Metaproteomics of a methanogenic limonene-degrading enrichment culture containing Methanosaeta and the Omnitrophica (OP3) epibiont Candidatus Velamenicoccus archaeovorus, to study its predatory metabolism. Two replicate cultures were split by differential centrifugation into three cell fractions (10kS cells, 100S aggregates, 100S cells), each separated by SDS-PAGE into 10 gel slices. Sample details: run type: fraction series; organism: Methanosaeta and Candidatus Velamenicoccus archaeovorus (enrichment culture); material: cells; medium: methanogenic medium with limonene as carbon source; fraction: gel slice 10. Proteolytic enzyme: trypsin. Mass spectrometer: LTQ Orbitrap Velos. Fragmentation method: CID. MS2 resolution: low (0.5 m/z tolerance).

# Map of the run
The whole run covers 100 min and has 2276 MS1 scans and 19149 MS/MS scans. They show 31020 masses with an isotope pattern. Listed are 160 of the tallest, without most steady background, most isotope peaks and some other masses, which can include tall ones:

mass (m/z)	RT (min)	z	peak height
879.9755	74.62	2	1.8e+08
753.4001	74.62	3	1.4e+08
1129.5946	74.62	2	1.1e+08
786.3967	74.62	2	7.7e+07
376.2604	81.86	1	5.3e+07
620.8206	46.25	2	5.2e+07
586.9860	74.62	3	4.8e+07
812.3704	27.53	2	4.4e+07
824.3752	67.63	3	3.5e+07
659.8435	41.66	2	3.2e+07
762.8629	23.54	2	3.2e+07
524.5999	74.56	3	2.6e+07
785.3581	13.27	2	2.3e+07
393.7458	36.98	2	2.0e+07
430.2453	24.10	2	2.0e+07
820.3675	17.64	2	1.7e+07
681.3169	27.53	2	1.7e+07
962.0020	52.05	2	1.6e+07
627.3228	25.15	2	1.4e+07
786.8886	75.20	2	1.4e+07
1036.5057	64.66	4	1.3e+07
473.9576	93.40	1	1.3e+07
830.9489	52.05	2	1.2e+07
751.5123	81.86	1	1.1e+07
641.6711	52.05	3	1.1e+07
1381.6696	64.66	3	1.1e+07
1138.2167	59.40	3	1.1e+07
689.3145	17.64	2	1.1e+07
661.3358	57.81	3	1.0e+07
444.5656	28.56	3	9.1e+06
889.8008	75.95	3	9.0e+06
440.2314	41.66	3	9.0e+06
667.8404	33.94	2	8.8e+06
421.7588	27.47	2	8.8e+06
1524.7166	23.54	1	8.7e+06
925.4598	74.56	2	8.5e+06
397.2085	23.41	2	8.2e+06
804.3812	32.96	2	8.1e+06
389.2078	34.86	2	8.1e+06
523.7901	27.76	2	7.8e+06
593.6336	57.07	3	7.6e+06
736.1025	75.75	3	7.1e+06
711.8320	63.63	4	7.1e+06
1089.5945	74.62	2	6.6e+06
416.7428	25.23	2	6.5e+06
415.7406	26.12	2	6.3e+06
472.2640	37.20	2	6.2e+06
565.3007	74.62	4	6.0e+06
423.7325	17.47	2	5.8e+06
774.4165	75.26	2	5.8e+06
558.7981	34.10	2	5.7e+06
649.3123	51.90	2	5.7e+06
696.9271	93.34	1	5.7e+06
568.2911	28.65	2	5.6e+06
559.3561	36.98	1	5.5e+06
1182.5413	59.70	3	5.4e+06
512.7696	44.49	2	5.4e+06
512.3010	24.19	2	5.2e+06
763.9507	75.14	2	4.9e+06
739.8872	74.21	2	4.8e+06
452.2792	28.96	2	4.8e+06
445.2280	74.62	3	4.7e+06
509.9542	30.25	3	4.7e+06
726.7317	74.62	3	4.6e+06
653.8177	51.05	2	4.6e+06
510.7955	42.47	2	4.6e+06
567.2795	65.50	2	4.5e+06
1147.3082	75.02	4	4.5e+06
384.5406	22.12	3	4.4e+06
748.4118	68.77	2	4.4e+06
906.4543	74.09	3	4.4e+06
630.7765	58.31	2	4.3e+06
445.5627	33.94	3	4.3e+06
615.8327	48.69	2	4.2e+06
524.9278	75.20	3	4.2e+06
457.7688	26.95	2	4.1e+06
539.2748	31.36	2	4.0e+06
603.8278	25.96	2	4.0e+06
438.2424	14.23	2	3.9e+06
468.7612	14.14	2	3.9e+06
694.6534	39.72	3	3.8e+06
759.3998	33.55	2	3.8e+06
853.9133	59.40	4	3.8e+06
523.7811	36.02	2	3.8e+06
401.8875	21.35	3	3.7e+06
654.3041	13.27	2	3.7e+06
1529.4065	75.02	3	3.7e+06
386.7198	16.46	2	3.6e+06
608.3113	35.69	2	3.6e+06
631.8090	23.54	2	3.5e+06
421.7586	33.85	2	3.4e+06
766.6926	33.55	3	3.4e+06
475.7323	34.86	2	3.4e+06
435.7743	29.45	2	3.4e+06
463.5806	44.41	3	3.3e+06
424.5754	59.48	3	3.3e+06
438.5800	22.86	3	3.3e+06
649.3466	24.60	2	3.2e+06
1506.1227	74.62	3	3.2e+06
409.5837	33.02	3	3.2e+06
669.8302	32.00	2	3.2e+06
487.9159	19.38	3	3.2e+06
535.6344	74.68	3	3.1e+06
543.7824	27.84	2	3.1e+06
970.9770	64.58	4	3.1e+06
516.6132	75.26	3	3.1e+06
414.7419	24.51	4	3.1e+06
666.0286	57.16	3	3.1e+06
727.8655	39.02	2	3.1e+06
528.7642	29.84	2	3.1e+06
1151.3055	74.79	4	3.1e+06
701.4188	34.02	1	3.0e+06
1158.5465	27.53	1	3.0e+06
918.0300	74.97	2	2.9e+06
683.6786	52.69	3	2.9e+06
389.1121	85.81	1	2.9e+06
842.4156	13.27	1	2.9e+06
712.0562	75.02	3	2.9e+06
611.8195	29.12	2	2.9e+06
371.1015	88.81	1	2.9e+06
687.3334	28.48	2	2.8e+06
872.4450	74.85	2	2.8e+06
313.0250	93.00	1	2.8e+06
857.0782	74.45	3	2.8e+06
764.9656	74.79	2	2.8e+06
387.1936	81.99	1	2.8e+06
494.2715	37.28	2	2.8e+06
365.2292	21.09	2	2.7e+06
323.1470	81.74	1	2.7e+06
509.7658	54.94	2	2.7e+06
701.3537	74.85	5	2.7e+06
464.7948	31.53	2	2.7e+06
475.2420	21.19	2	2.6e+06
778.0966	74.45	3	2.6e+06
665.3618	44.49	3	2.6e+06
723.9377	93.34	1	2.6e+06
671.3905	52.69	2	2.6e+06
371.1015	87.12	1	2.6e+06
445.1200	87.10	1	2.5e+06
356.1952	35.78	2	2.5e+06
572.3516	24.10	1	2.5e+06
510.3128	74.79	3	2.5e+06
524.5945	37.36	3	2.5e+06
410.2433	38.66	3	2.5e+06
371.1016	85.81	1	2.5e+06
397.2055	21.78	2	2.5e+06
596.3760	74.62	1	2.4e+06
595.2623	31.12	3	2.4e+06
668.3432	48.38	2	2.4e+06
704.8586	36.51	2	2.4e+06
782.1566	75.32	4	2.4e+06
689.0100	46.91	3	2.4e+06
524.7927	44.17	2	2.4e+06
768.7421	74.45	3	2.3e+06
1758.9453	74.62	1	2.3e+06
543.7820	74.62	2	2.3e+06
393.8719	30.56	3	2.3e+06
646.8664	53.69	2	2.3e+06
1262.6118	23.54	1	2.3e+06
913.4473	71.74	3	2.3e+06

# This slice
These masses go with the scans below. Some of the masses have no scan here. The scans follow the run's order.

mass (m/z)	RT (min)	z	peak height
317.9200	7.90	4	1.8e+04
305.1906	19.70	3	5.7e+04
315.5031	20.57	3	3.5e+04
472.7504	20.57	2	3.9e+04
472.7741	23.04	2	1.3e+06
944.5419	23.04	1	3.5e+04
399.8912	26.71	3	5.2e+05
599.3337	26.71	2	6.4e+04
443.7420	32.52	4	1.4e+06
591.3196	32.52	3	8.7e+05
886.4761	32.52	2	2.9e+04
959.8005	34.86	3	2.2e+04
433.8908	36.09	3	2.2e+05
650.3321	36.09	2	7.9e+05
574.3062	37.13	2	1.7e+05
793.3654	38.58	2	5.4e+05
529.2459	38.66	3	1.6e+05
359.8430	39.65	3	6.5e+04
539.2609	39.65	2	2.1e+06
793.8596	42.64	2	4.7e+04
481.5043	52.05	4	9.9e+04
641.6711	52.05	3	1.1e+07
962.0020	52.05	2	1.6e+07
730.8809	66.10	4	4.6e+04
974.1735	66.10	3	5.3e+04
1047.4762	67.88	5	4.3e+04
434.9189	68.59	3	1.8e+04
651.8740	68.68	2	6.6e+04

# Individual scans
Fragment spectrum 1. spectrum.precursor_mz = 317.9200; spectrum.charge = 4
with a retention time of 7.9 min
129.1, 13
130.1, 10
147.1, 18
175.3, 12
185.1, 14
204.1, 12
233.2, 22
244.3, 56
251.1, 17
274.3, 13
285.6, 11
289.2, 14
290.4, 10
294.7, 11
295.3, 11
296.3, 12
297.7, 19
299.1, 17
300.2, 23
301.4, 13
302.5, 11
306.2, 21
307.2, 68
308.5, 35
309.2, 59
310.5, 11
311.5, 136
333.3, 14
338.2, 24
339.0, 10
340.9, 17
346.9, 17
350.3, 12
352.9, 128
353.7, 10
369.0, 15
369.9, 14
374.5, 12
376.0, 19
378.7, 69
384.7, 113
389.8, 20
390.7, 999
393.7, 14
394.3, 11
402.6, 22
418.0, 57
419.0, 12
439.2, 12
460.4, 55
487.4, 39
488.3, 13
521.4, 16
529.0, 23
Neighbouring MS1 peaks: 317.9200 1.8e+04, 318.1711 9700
Peptide: VIHDESTPSRK [99%]
What each peak is: 233.2 b4 2+; 244.3 y4 2+; 338.2 y6 2+; 352.9 y9 3+; 384.7 y10-H2O 3+; 390.7 y10 3+; 460.4 y8 2+; 487.4 y4; 488.3 y4 isotope; 529.0 y9 2+

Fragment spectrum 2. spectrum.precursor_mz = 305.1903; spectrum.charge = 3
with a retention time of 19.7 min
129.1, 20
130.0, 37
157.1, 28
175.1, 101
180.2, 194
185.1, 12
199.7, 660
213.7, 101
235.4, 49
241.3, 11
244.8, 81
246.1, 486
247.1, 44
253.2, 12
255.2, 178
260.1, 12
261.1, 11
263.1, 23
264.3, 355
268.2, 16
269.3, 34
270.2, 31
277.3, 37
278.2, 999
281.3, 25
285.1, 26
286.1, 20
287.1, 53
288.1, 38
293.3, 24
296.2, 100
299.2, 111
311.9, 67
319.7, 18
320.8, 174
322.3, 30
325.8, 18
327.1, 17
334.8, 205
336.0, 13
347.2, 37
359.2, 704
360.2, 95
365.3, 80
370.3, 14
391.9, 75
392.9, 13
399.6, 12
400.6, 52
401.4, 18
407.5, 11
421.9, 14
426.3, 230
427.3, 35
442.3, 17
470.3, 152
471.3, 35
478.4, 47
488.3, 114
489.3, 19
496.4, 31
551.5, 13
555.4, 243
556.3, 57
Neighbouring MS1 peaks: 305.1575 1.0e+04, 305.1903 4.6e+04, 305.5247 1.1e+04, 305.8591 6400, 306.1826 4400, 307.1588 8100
Peptide: LRGVEIAR [99%]
What each peak is: 157.1 y1-H2O; 175.1 y1; 180.2 y3 2+; 213.7 b4 2+; 244.8 y4 2+; 246.1 y2; 278.2 b5 2+; 334.8 b6 2+; 359.2 y3; 360.2 y3 isotope; 426.3 b4; 427.3 b4 isotope; 470.3 y4-H2O; 471.3 y4-H2O isotope; 488.3 y4; 489.3 y4 isotope; 555.4 b5; 556.3 b5 isotope

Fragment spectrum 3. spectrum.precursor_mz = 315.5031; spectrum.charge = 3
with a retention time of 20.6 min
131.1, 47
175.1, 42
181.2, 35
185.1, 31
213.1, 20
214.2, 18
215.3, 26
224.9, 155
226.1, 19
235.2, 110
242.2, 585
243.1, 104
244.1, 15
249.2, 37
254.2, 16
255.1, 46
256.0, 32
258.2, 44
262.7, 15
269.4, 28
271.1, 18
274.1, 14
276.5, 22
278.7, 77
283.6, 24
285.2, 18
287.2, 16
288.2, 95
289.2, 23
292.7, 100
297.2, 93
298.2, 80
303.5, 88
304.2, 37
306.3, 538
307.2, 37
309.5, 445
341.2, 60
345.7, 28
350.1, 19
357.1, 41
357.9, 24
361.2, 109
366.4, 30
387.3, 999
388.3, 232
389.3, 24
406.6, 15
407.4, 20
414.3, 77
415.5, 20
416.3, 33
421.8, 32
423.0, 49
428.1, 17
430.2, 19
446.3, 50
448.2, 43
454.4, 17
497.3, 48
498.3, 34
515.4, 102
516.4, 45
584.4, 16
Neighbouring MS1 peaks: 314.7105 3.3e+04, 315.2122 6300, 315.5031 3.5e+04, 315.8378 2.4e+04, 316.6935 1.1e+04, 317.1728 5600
Peptide: VHIFSGER [98%]
What each peak is: 175.1 y1; 224.9 y4 2+; 292.7 b5 2+; 304.2 y2; 309.5 precursor-H2O 3+; 361.2 y3; 448.2 y4; 497.3 b4

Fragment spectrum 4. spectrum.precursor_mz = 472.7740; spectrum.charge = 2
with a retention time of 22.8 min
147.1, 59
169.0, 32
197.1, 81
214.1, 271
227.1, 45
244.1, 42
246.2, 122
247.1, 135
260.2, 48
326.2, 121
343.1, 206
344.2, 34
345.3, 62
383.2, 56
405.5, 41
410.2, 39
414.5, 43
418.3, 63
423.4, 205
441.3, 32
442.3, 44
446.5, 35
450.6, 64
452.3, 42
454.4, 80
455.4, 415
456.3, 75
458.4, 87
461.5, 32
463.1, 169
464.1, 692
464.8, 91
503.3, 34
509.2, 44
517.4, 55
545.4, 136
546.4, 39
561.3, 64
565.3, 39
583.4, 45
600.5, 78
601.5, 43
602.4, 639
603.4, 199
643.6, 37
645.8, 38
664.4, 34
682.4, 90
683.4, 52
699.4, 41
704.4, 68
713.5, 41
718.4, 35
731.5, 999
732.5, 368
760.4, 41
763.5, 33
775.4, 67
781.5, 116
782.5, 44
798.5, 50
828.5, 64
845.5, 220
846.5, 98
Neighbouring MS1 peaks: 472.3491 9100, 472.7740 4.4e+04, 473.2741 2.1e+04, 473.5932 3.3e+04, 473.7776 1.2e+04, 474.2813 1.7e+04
Peptide: VNEGSLVVK [99%]
What each peak is: 147.1 y1; 197.1 b2-NH3; 214.1 b2; 246.2 y2; 326.2 b3-NH3; 343.1 b3; 345.3 y3; 383.2 b4-NH3; 423.4 y8 2+; 441.3 y4-NH3; 458.4 y4; 464.1 precursor-H2O 2+; 464.8 precursor-NH3 2+; 545.4 y5; 546.4 y5 isotope; 602.4 y6; 603.4 y6 isotope; 682.4 b7-NH3; 683.4 b7-NH3 isotope; 699.4 b7; 713.5 y7-H2O; 731.5 y7; 732.5 y7 isotope; 781.5 b8-NH3; 782.5 b8-NH3 isotope; 798.5 b8; 828.5 y8-NH3; 845.5 y8; 846.5 y8 isotope

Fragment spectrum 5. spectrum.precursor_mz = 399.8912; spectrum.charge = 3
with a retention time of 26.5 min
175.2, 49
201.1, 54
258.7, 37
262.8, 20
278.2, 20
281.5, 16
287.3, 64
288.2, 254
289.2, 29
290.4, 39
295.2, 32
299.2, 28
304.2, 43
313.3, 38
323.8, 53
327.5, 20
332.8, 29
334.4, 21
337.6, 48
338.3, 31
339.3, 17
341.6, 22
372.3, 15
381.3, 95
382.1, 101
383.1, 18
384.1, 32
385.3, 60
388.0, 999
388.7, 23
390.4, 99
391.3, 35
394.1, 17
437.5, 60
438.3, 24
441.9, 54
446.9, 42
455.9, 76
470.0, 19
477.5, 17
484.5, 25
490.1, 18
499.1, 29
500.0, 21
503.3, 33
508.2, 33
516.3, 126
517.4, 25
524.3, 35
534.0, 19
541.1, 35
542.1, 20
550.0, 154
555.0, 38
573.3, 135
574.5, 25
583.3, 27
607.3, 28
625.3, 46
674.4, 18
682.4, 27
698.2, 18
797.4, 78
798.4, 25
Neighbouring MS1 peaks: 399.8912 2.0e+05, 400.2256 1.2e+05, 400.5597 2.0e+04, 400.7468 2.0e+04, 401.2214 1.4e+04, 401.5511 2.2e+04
Peptide: VTHVSTGDILR [99%]
What each peak is: 175.2 y1; 201.1 b2; 287.3 y5 2+; 288.2 y2; 313.3 b6 2+; 338.3 b3; 381.3 y7 2+; 390.4 b8-H2O 2+; 455.9 b9 2+; 516.3 y4; 517.4 y4 isotope; 524.3 b5; 550.0 y10 2+; 573.3 y5; 574.5 y5 isotope; 607.3 b6-H2O; 625.3 b6; 674.4 y6; 682.4 b7; 797.4 b8; 798.4 b8 isotope

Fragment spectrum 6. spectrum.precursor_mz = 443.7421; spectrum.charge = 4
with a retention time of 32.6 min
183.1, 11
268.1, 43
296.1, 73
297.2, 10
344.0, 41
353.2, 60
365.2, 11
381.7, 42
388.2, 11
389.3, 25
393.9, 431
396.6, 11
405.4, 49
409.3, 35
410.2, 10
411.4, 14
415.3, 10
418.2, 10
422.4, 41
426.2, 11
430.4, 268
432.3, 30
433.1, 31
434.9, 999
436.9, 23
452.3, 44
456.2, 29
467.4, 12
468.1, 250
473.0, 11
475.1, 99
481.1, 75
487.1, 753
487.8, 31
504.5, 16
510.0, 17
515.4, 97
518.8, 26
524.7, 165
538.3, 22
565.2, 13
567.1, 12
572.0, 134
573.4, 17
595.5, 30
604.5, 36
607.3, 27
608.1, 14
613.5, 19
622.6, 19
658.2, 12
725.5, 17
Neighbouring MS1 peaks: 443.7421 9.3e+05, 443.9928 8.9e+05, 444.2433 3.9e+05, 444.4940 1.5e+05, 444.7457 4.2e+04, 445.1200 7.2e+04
Peptide: EALGSTAIGHNVGIPHAK [99%]
What each peak is: 296.1 b3-H2O; 353.2 b4-H2O; 430.4 a5; 452.3 y4; 468.1 y14 3+; 487.1 y9 2+ or y15 3+; 515.4 y10 2+; 524.7 y16 3+; 572.0 y11 2+; 607.3 y12 2+

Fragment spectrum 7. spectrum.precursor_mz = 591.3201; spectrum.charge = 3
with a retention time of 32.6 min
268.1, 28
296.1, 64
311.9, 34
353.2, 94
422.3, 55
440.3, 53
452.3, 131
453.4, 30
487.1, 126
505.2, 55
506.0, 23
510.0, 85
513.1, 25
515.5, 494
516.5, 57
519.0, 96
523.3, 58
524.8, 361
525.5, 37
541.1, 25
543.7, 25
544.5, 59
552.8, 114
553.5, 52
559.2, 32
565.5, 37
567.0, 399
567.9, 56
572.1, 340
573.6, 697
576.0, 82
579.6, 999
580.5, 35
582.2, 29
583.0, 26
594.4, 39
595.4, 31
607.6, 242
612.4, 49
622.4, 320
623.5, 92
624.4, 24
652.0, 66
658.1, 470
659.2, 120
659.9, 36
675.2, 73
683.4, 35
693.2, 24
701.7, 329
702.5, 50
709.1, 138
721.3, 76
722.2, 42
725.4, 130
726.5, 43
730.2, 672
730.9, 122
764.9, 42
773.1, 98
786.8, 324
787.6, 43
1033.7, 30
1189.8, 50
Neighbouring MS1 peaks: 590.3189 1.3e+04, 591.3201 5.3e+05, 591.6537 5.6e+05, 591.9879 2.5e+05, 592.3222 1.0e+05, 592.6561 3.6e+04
The same neutral mass as scan 6, in a different charge state and at about the same time. The peaks in common include that scan's y4, y10 2+, y11 2+, y12 2+ and y16 3+.
Peptide: EALGSTAIGHNVGIPHAK [99%]
What each peak is: 296.1 b3-H2O; 311.9 y6 2+; 353.2 b4-H2O; 440.3 b5-H2O; 452.3 y4; 453.4 y4 isotope; 487.1 y9 2+ or y15 3+; 515.5 y10 2+; 524.8 y16 3+; 559.2 b6; 565.5 y5; 567.0 b12-H2O 2+; 572.1 y11 2+; 576.0 b12 2+; 607.6 y12 2+; 612.4 b7-H2O; 622.4 y6; 623.5 y6 isotope; 658.1 y13 2+; 701.7 y14 2+; 709.1 b15 2+; 725.4 b8-H2O; 726.5 b8-H2O isotope; 730.2 y15 2+; 786.8 y16 2+

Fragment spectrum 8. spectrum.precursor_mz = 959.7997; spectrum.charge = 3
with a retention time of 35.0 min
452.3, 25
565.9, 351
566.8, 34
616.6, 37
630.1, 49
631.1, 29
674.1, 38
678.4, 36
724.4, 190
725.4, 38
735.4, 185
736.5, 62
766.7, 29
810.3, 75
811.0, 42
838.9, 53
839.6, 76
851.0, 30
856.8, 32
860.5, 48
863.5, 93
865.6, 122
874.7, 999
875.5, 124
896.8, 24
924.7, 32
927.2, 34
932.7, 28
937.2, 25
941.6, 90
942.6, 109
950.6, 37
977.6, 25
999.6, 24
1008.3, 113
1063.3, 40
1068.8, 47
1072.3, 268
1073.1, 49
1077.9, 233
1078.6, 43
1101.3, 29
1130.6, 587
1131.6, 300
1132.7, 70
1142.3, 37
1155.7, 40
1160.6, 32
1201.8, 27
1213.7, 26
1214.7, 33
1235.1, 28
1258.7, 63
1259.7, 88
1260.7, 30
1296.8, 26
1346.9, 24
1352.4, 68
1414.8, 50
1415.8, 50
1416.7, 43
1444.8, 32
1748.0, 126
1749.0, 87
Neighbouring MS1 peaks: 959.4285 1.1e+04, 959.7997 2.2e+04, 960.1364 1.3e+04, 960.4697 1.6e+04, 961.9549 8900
Peptide: RGPVGEQPPGGQVSSGEGAPGLQGPEGGYR [90%]
What each peak is: 452.3 y4; 565.9 y11 2+; 678.4 y6; 724.4 b7; 725.4 b7 isotope; 735.4 y7; 736.5 y7 isotope; 766.7 y16 2+; 838.9 b18 2+; 863.5 y8; 865.6 b19-H2O 2+; 874.7 b19 2+; 942.6 b21-H2O 2+; 1008.3 b22 2+; 1072.3 b23 2+; 1077.9 y23 2+; 1130.6 y11; 1131.6 y11 isotope; 1160.6 b12; 1201.8 y12; 1213.7 b26 2+; 1258.7 y13; 1259.7 b13; 1260.7 b13 isotope; 1346.9 b14; 1415.8 b15-H2O; 1444.8 y15; 1748.0 b19; 1749.0 b19 isotope

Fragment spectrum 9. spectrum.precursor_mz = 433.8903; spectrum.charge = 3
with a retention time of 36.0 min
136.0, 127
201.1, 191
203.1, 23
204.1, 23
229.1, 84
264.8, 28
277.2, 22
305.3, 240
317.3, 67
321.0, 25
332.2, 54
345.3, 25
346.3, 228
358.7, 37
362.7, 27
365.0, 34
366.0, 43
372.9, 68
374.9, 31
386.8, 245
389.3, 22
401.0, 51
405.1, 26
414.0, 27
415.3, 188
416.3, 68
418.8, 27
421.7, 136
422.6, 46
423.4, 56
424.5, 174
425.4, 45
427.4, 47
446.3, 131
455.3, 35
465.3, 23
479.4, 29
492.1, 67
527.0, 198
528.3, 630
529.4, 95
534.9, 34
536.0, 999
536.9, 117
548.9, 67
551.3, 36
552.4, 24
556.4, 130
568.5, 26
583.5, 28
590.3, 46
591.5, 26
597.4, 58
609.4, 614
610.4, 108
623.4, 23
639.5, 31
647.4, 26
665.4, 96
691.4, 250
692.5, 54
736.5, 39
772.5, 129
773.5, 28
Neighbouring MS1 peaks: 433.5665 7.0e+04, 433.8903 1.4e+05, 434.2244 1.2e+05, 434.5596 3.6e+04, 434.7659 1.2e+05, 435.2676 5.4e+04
Peptide: REELYYELGK [99%]
What each peak is: 136.0 imm. Y; 204.1 y2; 305.3 y5 2+; 317.3 y3; 346.3 b5 2+; 386.8 y6 2+; 415.3 b3; 416.3 b3 isotope; 446.3 y4; 528.3 b4; 529.4 b4 isotope; 548.9 b8 2+; 609.4 y5; 610.4 y5 isotope; 691.4 b5; 692.5 b5 isotope; 772.5 y6; 773.5 y6 isotope

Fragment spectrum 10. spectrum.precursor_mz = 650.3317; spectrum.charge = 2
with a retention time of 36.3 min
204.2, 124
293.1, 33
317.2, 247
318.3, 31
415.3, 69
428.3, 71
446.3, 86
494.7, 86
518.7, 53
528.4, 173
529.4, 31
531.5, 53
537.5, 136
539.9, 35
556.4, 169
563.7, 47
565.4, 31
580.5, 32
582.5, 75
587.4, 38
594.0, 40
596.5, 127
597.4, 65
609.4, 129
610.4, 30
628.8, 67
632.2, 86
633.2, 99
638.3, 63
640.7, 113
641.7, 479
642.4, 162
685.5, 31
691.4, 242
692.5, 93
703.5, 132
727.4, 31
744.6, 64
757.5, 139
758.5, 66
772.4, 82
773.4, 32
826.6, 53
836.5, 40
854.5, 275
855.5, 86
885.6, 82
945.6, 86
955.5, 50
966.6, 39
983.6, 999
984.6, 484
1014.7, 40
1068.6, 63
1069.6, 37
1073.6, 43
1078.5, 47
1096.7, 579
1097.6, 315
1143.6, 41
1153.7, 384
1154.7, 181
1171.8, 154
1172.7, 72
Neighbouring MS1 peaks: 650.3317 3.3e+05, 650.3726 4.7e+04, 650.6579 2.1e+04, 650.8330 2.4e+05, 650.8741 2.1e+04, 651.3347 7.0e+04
Same neutral mass as scan 9, at another charge and at about the same time. Recurring here: that scan's b3, b4, b5, y2, y3, y4, y5 and y6.
Peptide: REELYYELGK [99%]
What each peak is: 204.2 y2; 317.2 y3; 415.3 b3; 446.3 y4; 528.4 b4; 529.4 b4 isotope; 609.4 y5; 610.4 y5 isotope; 641.7 precursor-H2O 2+; 691.4 b5; 692.5 b5 isotope; 772.4 y6; 773.4 y6 isotope; 826.6 a6; 836.5 b6-H2O; 854.5 b6; 855.5 b6 isotope; 885.6 y7; 955.5 a7; 966.6 b7-NH3; 983.6 b7; 984.6 b7 isotope; 1014.7 y8; 1068.6 a8; 1096.7 b8; 1097.6 b8 isotope; 1143.6 y9; 1153.7 b9; 1154.7 b9 isotope

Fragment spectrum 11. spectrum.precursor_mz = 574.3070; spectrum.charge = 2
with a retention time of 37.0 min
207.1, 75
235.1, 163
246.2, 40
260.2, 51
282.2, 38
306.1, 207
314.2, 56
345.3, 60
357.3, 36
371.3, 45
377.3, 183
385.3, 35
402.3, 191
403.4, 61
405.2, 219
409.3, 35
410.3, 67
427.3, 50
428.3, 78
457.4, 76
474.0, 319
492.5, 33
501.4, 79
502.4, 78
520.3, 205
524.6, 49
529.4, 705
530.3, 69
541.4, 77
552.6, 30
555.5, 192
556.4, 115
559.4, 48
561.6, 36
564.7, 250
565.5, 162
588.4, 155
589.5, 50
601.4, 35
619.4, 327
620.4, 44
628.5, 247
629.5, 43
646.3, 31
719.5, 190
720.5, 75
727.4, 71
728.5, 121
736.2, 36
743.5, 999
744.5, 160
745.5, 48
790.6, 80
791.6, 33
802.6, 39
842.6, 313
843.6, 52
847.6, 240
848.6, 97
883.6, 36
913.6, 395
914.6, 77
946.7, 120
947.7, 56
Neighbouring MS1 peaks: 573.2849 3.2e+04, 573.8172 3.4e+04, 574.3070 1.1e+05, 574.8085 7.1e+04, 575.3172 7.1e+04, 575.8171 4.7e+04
Peptide: YAAVDVPSGIR [99%]
What each peak is: 235.1 b2; 306.1 b3; 345.3 y3; 377.3 a4; 405.2 b4; 457.4 y9 2+; 520.3 b5; 529.4 y5; 530.3 y5 isotope; 601.4 b6-H2O; 619.4 b6; 620.4 b6 isotope; 628.5 y6; 629.5 y6 isotope; 743.5 y7; 744.5 y7 isotope; 842.6 y8; 843.6 y8 isotope; 913.6 y9; 914.6 y9 isotope

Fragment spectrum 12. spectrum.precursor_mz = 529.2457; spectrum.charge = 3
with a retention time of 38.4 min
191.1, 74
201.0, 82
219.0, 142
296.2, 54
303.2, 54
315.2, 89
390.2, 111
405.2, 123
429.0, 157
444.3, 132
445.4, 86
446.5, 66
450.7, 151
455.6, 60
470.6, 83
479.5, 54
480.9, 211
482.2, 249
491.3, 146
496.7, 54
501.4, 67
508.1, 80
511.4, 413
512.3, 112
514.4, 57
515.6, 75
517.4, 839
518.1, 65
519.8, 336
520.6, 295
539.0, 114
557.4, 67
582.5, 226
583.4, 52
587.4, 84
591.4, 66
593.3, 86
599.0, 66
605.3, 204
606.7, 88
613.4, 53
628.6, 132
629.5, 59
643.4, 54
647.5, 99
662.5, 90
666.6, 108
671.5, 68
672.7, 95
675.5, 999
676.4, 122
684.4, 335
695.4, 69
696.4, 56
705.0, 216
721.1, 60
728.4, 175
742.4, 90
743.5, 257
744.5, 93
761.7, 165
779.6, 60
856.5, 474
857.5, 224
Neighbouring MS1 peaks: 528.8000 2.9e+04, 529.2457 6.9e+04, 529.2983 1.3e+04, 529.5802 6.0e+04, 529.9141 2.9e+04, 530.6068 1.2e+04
Peptide: AFWSTTDTANTNTR [99%]
What each peak is: 191.1 a2; 201.0 b2-H2O; 219.0 b2; 303.2 y5 2+; 390.2 y3; 405.2 b3 or b7 2+; 491.3 y4 or b9 2+; 587.4 y5-H2O; 591.4 y11 2+; 593.3 b5; 599.0 b11 2+; 605.3 y5; 675.5 y12-H2O 2+; 684.4 y12 2+

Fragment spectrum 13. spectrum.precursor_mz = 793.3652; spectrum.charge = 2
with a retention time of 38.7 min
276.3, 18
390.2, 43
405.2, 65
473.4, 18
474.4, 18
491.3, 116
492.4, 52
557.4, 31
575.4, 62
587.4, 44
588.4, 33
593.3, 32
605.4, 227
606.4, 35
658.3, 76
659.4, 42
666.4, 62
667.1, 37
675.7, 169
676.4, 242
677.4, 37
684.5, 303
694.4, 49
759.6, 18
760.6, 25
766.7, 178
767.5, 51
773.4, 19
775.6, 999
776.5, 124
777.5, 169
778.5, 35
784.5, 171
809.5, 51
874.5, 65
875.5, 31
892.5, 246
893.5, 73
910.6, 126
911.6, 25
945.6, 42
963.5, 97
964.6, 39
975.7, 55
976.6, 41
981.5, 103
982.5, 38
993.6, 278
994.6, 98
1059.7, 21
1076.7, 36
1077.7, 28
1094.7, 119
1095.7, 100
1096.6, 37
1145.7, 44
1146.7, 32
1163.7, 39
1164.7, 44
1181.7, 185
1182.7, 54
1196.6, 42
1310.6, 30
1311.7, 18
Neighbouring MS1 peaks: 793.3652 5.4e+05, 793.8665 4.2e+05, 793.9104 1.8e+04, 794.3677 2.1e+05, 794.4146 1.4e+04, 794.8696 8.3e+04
The same neutral mass as scan 12, at another charge and at about the same time. Shared peaks include that scan's b5, y3, y5 and y12 2+.
Peptide: AFWSTTDTANTNTR [99%]
What each peak is: 276.3 y2; 390.2 y3; 405.2 b3; 473.4 y4-H2O; 491.3 y4; 575.4 b5-H2O; 587.4 y5-H2O; 593.3 b5; 605.4 y5; 606.4 y5 isotope; 658.3 y6-H2O; 666.4 a6; 675.7 y12-H2O 2+; 676.4 y6 or b6-H2O; 684.5 y12 2+; 694.4 b6; 777.5 y7; 778.5 y7 isotope; 784.5 precursor-H2O 2+; 809.5 b7; 874.5 y8-H2O; 892.5 y8; 893.5 y8 isotope; 910.6 b8; 911.6 b8 isotope; 963.5 b9-H2O; 964.6 b9-H2O isotope; 981.5 b9; 982.5 b9 isotope; 993.6 y9; 994.6 y9 isotope; 1076.7 y10-H2O; 1077.7 y10-H2O isotope; 1094.7 y10; 1163.7 y11-H2O; 1164.7 y11-NH3; 1181.7 y11; 1182.7 y11 isotope; 1196.6 b11; 1310.6 b12; 1311.7 b12 isotope

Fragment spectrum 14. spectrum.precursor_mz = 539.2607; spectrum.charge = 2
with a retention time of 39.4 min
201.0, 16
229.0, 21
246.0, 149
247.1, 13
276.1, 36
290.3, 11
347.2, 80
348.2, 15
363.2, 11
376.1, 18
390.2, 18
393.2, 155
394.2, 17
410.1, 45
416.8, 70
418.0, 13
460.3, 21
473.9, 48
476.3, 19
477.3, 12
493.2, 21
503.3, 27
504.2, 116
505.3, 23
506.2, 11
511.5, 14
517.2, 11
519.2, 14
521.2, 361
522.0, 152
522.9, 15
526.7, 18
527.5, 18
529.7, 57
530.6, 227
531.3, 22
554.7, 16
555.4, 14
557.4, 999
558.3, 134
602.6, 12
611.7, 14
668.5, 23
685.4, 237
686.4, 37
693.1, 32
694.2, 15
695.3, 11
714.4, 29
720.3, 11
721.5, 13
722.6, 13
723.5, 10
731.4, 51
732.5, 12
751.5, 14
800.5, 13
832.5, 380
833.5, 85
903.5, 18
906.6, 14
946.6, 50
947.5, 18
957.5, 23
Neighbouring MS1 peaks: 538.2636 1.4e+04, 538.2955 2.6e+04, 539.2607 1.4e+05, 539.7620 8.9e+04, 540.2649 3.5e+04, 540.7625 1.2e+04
Peptide: MNFQPLGDR [99%]
What each peak is: 229.0 b2-NH3; 246.0 b2; 347.2 y3; 393.2 b3; 394.2 b3 isotope; 416.8 y7 2+; 460.3 y4; 473.9 y8 2+; 493.2 a4; 503.3 b4-H2O; 504.2 b4-NH3; 505.3 b4-NH3 isotope; 521.2 b4; 522.0 b4 isotope; 530.6 precursor-H2O 2+; 557.4 y5; 558.3 y5 isotope; 668.5 y6-NH3; 685.4 y6; 686.4 y6 isotope; 714.4 b6-NH3; 731.4 b6; 732.5 b6 isotope; 832.5 y7; 833.5 y7 isotope; 946.6 y8; 947.5 y8 isotope

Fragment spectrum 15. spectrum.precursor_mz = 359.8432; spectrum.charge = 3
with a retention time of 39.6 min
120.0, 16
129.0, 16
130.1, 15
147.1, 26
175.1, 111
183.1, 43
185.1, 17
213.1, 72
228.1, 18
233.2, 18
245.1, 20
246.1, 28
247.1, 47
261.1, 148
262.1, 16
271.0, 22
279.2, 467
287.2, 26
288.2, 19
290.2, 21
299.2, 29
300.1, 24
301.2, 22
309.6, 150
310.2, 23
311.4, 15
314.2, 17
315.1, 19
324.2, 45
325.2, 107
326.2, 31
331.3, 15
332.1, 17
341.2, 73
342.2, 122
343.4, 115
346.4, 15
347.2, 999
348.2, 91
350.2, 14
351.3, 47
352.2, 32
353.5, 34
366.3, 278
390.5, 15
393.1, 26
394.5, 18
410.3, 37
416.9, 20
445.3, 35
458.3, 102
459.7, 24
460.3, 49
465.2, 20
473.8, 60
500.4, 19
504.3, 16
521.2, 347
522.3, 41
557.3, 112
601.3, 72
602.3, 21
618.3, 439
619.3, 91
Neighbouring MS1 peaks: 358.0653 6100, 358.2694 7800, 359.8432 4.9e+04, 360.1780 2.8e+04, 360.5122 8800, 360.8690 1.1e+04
The same neutral mass as scan 14, in a different charge state and at about the same time. Recurring here: scan 14's b2, b3, b4, y3, y4, y5 and y8 2+.
Peptide: MNFQPLGDR [99%]
What each peak is: 175.1 y1; 246.1 b2; 261.1 b4 2+; 279.2 y5 2+; 290.2 y2; 309.6 b5 2+; 347.2 y3; 366.3 b6 2+; 393.1 b3; 460.3 y4; 473.8 y8 2+; 521.2 b4; 522.3 b4 isotope; 557.3 y5; 618.3 b5; 619.3 b5 isotope

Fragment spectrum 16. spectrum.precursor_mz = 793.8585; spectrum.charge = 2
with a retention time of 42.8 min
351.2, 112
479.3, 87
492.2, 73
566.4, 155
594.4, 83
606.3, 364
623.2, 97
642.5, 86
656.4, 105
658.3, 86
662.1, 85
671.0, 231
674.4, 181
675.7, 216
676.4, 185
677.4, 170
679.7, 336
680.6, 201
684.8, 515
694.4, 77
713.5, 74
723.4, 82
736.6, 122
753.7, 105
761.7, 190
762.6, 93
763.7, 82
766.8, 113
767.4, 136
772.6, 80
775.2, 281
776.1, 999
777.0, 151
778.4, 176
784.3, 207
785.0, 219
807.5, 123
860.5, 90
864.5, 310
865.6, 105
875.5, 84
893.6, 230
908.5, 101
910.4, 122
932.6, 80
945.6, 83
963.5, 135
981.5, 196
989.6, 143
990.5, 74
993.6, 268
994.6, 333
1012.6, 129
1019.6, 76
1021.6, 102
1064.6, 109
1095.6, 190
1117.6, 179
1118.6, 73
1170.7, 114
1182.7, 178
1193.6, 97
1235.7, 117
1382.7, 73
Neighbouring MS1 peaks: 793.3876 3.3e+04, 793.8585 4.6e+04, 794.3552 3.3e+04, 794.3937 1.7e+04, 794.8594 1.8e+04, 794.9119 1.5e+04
Compared with scan 13, this peptide measures about 0.99 Da heavier. Recurring here: scan 13's b6, b8, b9 and y12 2+.
Peptide: AFWSTTDTANTN(+0.98)TR [65%]; AFWSTTDTAN(+0.98)TNTR [25%]
What each peak is for the first candidate: 606.3 y5; 676.4 b6-H2O; 677.4 y6; 684.8 y12 2+; 694.4 b6; 778.4 y7; 785.0 precursor-H2O 2+; 910.4 b8; 963.5 b9-H2O; 981.5 b9; 994.6 y9; 1095.6 y10 or b10; 1182.7 y11

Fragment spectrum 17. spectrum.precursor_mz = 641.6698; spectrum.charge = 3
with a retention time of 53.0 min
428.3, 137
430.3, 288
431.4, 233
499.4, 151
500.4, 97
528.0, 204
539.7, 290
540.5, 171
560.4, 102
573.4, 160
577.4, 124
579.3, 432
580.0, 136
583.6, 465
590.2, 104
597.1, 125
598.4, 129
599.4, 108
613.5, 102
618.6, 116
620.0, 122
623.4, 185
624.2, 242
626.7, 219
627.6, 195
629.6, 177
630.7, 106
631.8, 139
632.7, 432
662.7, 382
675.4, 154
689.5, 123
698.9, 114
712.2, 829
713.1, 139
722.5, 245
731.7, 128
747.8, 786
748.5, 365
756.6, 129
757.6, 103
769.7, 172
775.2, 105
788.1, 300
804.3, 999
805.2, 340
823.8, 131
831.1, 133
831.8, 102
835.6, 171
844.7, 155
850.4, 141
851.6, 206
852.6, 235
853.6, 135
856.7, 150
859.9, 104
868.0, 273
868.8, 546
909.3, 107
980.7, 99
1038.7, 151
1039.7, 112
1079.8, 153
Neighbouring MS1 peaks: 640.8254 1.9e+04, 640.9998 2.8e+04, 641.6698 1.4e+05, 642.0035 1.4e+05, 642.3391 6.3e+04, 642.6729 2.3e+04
Peptide: DAQLAVASGKYDEILEAK as its M+2 isotope [99%]
What each peak is: 428.3 b4; 499.4 b5; 573.4 y5; 579.3 y16 3+; 583.6 y10 2+; 598.4 b6; 626.7 y11 2+; 662.7 y12 2+; 712.2 y13 2+; 731.7 b14 2+; 747.8 y14 2+; 788.1 b15 2+; 804.3 y15 2+; 852.6 b16 2+; 868.0 y16 2+

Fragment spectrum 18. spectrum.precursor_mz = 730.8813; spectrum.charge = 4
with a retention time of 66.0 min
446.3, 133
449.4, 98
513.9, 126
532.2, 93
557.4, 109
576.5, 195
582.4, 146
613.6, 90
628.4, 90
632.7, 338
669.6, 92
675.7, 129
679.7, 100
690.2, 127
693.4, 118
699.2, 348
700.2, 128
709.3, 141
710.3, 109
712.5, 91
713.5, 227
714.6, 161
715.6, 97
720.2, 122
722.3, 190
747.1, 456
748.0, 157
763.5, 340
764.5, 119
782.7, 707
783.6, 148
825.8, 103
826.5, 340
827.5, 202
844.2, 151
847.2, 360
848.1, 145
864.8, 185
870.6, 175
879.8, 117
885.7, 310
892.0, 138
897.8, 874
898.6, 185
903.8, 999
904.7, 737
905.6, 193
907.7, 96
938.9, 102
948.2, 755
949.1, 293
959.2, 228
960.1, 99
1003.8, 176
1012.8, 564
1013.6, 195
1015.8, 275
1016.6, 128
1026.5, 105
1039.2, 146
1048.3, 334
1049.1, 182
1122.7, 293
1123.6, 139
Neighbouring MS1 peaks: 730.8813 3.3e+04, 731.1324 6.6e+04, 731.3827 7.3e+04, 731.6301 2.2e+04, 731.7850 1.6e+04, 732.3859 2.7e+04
Peptide: VLVDSGGVVAESDEANNIFLKPISVNHP [99%]
What each peak is: 628.4 b7; 632.7 y17 3+; 679.7 b14 2+; 699.2 y19 3+; 747.1 y13 2+; 763.5 y7; 764.5 y7 isotope; 782.7 y14 2+; 826.5 b9; 827.5 b9 isotope; 847.2 y15 2+; 885.7 b18 2+; 903.8 y26 3+; 948.2 y17 2+; 959.2 b19 2+; 1012.8 y18 2+; 1015.8 b20 2+; 1026.5 b11; 1048.3 y19 2+

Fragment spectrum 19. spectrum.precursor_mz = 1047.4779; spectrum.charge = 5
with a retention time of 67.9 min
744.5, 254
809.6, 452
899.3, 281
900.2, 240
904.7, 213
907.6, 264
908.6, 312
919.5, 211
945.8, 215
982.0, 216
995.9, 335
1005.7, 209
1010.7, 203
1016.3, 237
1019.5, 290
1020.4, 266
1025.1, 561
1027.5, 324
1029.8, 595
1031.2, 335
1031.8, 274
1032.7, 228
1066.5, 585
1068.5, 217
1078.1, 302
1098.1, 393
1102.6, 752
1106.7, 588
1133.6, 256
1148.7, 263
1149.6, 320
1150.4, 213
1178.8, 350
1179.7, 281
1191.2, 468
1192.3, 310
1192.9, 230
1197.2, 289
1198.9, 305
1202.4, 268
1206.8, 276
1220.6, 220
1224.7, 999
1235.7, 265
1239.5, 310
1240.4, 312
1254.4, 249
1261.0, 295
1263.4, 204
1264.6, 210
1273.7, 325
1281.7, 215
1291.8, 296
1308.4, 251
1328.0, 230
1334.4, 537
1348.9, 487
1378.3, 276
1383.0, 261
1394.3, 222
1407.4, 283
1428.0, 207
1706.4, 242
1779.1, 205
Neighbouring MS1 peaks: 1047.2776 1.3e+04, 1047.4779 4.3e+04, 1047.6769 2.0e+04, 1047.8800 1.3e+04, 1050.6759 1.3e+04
Peptide: no peptide assigned

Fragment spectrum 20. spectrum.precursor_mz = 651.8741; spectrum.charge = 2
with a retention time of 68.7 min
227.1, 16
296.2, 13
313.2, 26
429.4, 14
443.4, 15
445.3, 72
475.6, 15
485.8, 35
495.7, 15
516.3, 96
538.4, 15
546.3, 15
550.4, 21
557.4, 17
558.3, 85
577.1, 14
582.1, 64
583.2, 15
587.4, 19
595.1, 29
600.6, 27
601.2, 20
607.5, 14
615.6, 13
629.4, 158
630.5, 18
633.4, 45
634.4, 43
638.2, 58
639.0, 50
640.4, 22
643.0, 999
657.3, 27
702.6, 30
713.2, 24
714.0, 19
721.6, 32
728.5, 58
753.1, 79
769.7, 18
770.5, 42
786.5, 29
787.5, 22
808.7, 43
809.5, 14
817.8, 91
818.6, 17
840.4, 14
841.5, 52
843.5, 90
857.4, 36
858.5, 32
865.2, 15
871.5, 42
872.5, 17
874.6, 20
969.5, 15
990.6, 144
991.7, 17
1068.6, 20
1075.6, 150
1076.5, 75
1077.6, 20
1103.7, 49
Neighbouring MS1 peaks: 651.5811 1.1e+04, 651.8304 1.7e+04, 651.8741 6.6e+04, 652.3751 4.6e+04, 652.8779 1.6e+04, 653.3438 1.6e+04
Peptide: QAIFDVLAGAVAK [99%]
What each peak is: 313.2 b3; 445.3 y5; 516.3 y6; 558.3 b5-NH3; 629.4 y7; 630.5 y7 isotope; 643.0 precursor-H2O 2+; 657.3 b6-NH3; 728.5 y8; 770.5 b7-NH3; 787.5 b7; 841.5 b8-NH3; 843.5 y9; 858.5 b8; 990.6 y10; 991.7 y10 isotope; 1068.6 b11-NH3; 1103.7 y11

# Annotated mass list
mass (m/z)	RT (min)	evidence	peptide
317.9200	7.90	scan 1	VIHDESTPSRK
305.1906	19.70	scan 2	LRGVEIAR
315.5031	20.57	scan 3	VHIFSGER
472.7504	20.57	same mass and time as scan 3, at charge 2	VHIFSGER
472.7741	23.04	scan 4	VNEGSLVVK
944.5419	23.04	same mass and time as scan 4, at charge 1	VNEGSLVVK
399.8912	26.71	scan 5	VTHVSTGDILR
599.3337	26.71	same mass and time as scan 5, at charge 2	VTHVSTGDILR
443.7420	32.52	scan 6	EALGSTAIGHNVGIPHAK
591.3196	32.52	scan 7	EALGSTAIGHNVGIPHAK
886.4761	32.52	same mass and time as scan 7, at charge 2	EALGSTAIGHNVGIPHAK
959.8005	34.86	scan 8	RGPVGEQPPGGQVSSGEGAPGLQGPEGGYR
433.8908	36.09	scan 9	REELYYELGK
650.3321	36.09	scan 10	REELYYELGK
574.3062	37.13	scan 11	YAAVDVPSGIR
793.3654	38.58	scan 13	AFWSTTDTANTNTR
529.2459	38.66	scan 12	AFWSTTDTANTNTR
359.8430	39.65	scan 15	MNFQPLGDR
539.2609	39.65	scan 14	MNFQPLGDR
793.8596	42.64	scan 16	AFWSTTDTANTN(+0.98)TR (site uncertain)
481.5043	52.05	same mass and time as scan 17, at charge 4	DAQLAVASGKYDEILEAK as its M+2 isotope
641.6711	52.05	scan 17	DAQLAVASGKYDEILEAK as its M+2 isotope
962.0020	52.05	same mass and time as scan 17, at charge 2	DAQLAVASGKYDEILEAK as its M+2 isotope
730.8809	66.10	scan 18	VLVDSGGVVAESDEANNIFLKPISVNHP
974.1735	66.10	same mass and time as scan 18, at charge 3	VLVDSGGVVAESDEANNIFLKPISVNHP
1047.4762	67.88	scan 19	unassigned
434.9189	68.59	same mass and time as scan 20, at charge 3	QAIFDVLAGAVAK
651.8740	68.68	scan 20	QAIFDVLAGAVAK